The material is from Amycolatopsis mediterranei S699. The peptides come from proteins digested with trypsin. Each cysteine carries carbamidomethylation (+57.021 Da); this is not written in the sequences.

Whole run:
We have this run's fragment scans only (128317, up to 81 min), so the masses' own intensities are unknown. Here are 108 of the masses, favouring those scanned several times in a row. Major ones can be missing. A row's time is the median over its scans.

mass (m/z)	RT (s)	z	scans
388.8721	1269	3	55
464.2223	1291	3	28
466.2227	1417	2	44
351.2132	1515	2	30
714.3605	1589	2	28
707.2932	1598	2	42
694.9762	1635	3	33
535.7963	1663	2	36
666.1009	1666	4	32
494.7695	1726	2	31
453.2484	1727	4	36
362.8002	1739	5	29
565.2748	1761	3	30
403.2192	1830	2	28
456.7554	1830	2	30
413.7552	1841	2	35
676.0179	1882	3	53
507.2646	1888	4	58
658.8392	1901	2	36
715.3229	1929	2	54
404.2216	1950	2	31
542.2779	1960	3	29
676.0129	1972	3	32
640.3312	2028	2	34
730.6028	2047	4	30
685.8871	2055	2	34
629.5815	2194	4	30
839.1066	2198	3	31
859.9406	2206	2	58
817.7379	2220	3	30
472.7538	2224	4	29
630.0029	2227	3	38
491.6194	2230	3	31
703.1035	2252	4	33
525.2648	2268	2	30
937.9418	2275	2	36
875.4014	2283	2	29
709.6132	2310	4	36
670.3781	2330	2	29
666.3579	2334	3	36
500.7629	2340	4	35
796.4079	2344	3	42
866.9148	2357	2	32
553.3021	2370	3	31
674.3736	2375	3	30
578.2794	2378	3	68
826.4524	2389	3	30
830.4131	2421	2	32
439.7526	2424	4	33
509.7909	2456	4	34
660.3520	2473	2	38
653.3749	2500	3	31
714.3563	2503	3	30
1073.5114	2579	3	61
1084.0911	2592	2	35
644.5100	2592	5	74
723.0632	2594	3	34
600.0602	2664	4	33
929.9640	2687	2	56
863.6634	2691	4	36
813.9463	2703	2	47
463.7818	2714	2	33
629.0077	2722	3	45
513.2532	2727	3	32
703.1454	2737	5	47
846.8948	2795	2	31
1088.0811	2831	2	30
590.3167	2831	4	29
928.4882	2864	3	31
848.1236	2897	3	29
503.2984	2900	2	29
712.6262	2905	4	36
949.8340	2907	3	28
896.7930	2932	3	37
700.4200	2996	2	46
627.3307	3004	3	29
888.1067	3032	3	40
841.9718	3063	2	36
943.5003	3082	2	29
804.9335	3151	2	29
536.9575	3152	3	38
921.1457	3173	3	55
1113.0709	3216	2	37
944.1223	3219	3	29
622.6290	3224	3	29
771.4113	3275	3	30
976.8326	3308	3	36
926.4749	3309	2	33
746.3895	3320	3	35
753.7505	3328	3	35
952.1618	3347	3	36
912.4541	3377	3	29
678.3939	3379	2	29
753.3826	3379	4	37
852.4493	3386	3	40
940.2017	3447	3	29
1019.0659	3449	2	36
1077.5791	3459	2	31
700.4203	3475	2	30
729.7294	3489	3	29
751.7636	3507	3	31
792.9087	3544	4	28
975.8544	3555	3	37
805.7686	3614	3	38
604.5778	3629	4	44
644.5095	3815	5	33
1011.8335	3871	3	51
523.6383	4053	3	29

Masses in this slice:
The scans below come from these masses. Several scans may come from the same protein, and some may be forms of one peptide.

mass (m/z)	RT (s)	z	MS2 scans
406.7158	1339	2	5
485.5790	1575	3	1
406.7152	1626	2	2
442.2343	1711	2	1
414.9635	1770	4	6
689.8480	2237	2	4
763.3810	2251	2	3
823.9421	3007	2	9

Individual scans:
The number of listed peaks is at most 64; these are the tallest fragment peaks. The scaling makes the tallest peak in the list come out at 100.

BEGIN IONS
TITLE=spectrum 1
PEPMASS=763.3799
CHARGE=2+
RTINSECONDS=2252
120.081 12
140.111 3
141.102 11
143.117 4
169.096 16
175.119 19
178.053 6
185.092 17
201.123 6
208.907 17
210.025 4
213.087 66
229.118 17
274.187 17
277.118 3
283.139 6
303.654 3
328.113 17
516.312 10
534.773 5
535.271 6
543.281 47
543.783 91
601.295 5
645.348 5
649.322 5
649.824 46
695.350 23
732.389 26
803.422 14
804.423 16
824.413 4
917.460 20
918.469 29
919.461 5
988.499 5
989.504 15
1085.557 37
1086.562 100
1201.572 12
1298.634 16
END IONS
Potential peptides:
#1 IDPDPANASEIEVR (99%)
Annotated peaks: 175.12 [y1], 274.19 [y2], 516.31 [y4], 645.35 [y5], 732.39 [y6], 803.42 [y7], 917.46 [y8], 988.50 [y9], 1085.56 [y10], 543.28 [y10++], 649.32 [y12++], 229.12 [b2], 534.77 [y10-NH3++], 201.12 [a2], 283.14 [internal PAN], 328.11 [internal DPD], 535.27 [y10-NH3++ 13C]

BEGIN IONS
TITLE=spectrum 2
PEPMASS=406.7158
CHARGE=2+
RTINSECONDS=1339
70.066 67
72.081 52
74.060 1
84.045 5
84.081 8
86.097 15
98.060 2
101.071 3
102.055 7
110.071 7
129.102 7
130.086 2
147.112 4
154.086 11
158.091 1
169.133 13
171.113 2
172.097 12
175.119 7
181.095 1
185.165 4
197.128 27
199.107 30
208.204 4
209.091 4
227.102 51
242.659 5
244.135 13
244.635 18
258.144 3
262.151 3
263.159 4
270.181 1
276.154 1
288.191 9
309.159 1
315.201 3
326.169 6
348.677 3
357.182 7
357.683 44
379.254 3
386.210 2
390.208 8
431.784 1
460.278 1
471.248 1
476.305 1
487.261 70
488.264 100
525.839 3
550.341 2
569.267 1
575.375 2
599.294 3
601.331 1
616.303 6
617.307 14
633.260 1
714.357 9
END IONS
Potential peptides:
#1 VPEPGASR (99%)
Annotated peaks: 175.12 [y1], 262.15 [y2], 390.21 [y4], 487.26 [y5], 244.14 [y5++], 616.30 [y6], 357.18 [y7++], 197.13 [b2], 326.17 [b3], 158.09 [y1-NH3], 169.13 [a2], 199.11 [internal PE-CO], 209.09 [internal PE-H2O], 227.10 [internal PE], 70.07 [Imm-P], 72.08 [Imm-V], 84.05 [Imm-E-H2O], 102.06 [Imm-E]

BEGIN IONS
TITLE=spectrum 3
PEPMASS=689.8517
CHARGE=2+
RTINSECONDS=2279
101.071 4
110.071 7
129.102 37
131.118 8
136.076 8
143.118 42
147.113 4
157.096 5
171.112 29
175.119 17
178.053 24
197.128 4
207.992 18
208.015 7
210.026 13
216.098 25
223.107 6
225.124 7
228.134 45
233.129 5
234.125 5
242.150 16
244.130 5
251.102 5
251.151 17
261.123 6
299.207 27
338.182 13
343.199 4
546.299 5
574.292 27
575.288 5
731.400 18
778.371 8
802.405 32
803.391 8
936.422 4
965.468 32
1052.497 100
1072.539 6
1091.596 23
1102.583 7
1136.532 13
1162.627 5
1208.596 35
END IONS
Potential peptides:
#1 AVGVSYLDNGVER (99%)
Annotated peaks: 175.12 [y1], 574.29 [y5], 802.41 [y7], 965.47 [y8], 1052.50 [y9], 1208.60 [y11], 171.11 [b2], 228.13 [b3], 143.12 [a2], 129.10 [internal VG-CO], 157.10 [internal VG], 223.11 [internal SY-CO], 244.13 [internal GVS], 251.10 [internal SY], 343.20 [internal VGVS], 136.08 [Imm-Y]

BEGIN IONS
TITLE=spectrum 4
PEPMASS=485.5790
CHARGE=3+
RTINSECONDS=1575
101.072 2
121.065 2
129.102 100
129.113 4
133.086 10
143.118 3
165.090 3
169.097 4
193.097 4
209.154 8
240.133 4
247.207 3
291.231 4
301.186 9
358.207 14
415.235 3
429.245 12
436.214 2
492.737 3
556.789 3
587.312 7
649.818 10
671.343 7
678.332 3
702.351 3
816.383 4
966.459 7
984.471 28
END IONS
Potential peptides: no peptide assigned

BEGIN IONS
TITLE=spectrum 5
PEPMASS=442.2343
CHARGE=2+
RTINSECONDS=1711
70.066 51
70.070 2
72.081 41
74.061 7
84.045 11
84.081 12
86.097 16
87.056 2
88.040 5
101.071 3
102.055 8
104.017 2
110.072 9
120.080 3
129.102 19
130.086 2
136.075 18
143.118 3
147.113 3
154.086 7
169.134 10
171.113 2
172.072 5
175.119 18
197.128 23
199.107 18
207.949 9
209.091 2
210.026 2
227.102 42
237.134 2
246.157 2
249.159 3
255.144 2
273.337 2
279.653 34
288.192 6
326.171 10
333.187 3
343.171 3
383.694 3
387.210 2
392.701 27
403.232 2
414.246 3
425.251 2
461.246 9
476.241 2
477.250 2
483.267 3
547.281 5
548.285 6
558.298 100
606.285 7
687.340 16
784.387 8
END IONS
Relative to scan 2, the neutral mass is about 71.04 Da heavier. Shared peaks include that scan's b2 and b3. Moved by the same mass, divided by the ion's charge: that scan's y1 to 246.16 (y2 here), y2 to 333.19 (y3 here), y4 to 461.25 (y5 here), y5 to 558.30 (y6 here), y5++ to 279.65 (y6++ here).
Potential peptides:
#1 VPEPGASRA (99%)
Annotated peaks: 246.16 [y2], 333.19 [y3], 461.25 [y5], 558.30 [y6], 279.65 [y6++], 687.34 [y7], 784.39 [y8], 392.70 [y8++], 197.13 [b2], 326.17 [b3], 383.69 [y8-H2O++], 169.13 [a2], 199.11 [internal PE-CO], 209.09 [internal PE-H2O], 227.10 [internal PE], 70.07 [Imm-P], 72.08 [Imm-V], 84.05 [Imm-E-H2O], 102.06 [Imm-E]

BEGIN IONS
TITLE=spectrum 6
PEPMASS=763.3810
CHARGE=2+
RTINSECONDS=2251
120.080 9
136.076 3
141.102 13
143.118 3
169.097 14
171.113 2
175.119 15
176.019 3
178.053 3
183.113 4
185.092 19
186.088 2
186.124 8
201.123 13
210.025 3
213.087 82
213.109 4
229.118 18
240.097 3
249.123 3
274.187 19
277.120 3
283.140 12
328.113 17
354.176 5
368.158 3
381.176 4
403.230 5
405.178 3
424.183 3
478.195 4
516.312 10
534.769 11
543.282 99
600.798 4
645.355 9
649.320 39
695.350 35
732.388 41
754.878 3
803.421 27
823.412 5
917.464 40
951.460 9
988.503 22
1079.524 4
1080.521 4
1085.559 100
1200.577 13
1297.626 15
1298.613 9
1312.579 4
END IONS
The same precursor as scan 1 and at about the same time. Recurring here: scan 1's y5, y6, y7, y8, y9, y10, y10++ and y12++.
Potential peptides:
#1 IDPDPANASEIEVR (99%)
Annotated peaks: 175.12 [y1], 274.19 [y2], 403.23 [y3], 516.31 [y4], 645.36 [y5], 732.39 [y6], 803.42 [y7], 917.46 [y8], 988.50 [y9], 1085.56 [y10], 543.28 [y10++], 1200.58 [y11], 600.80 [y11++], 1297.63 [y12], 649.32 [y12++], 229.12 [b2], 534.77 [y10-NH3++], 201.12 [a2], 141.10 [internal PA-CO], 169.10 [internal PA], 185.09 [internal DP-CO], 186.09 [internal AN], 213.09 [internal DP], 283.14 [internal PAN], 328.11 [internal DPD], 354.18 [internal PANA], 381.18 [internal PDPA]

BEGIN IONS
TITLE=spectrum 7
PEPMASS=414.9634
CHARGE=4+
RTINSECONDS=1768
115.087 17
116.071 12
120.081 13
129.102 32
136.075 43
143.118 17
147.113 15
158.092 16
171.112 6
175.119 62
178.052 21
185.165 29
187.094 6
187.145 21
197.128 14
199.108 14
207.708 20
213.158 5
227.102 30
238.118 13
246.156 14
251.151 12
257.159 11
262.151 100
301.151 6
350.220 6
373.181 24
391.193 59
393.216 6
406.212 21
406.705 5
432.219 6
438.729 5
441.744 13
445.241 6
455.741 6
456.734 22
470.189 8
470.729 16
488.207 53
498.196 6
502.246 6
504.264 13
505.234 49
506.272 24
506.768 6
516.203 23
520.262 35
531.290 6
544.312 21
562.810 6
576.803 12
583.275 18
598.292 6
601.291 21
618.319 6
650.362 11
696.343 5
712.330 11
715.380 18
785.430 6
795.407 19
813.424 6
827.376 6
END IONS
Potential peptides: not identified

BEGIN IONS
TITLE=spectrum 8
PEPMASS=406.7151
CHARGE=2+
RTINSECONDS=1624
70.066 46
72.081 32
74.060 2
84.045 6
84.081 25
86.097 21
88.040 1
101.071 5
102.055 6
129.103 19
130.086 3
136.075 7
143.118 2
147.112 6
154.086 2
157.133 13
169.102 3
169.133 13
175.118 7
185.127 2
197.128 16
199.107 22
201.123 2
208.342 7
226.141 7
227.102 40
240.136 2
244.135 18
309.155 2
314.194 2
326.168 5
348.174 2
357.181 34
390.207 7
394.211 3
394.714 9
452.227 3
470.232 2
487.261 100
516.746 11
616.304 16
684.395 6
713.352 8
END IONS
The same precursor as scan 2, but 5 min later. The peaks in common include scan 2's b2, b3, y1, y4, y5, y5++, y6 and y7++.
Potential peptides:
#1 VPEPGASR (98%)
Annotated peaks: 175.12 [y1], 390.21 [y4], 487.26 [y5], 244.14 [y5++], 616.30 [y6], 713.35 [y7], 357.18 [y7++], 197.13 [b2], 326.17 [b3], 470.23 [y5-NH3], 348.17 [y7-H2O++], 169.13 [a2], 199.11 [internal PE-CO], 227.10 [internal PE], 70.07 [Imm-P], 72.08 [Imm-V], 84.05 [Imm-E-H2O], 102.06 [Imm-E]

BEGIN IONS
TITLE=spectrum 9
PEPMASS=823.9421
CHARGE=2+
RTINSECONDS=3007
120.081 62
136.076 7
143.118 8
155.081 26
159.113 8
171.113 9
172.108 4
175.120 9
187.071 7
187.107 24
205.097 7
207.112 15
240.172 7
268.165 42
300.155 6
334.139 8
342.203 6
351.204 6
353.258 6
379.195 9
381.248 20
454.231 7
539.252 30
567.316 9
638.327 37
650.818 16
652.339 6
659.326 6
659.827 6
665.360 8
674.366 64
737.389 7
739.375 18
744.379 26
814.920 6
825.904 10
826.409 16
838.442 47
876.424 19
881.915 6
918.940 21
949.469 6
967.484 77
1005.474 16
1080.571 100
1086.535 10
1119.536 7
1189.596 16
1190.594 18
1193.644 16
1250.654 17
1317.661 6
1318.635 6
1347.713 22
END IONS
Potential peptides:
#1 LGEPGIIETVVGSGYR (99%)
Annotated peaks: 175.12 [y1], 539.25 [y5], 638.33 [y6], 737.39 [y7], 838.44 [y8], 967.48 [y9], 1080.57 [y10], 1193.64 [y11], 1250.65 [y12], 1347.71 [y13], 674.37 [y13++], 171.11 [b2], 300.16 [b3], 454.23 [b5], 567.32 [b6], 949.47 [y9-H2O], 665.36 [y13-H2O++], 379.20 [b4-H2O], 143.12 [a2], 814.92 [precursor-H2O++], 155.08 [internal PG], 187.07 [internal GE], 268.17 [internal PGI], 381.25 [internal PGII], 136.08 [Imm-Y]

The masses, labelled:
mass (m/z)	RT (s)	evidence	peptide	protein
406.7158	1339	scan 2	VPEPGASR	Two-component system response regulator (A0A9R0U812)
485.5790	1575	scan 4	unassigned	-
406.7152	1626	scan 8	VPEPGASR	Two-component system response regulator (A0A9R0U812)
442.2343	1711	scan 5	VPEPGASRA	Two-component system response regulator (A0A9R0U812)
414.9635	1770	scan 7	unassigned	-
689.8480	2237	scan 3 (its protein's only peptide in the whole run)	AVGVSYLDNGVER	Choline dehydrogenase (A0A9R0P7Q2) (rests on one peptide)
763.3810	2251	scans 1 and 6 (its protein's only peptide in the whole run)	IDPDPANASEIEVR	Activator of Hsp90 ATPase homologue 1/2-like C-terminal domain-containing protein (A0A9R0U833) (rests on one peptide)
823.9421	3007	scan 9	LGEPGIIETVVGSGYR	Two-component system response regulator (A0A9R0U812)

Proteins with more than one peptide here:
- Scans 2, 5, 8 and 9: 3 peptides of Two-component system response regulator (RAM_13340, A0A9R0U812). These scans cover residues 198-222 of its 222 residues.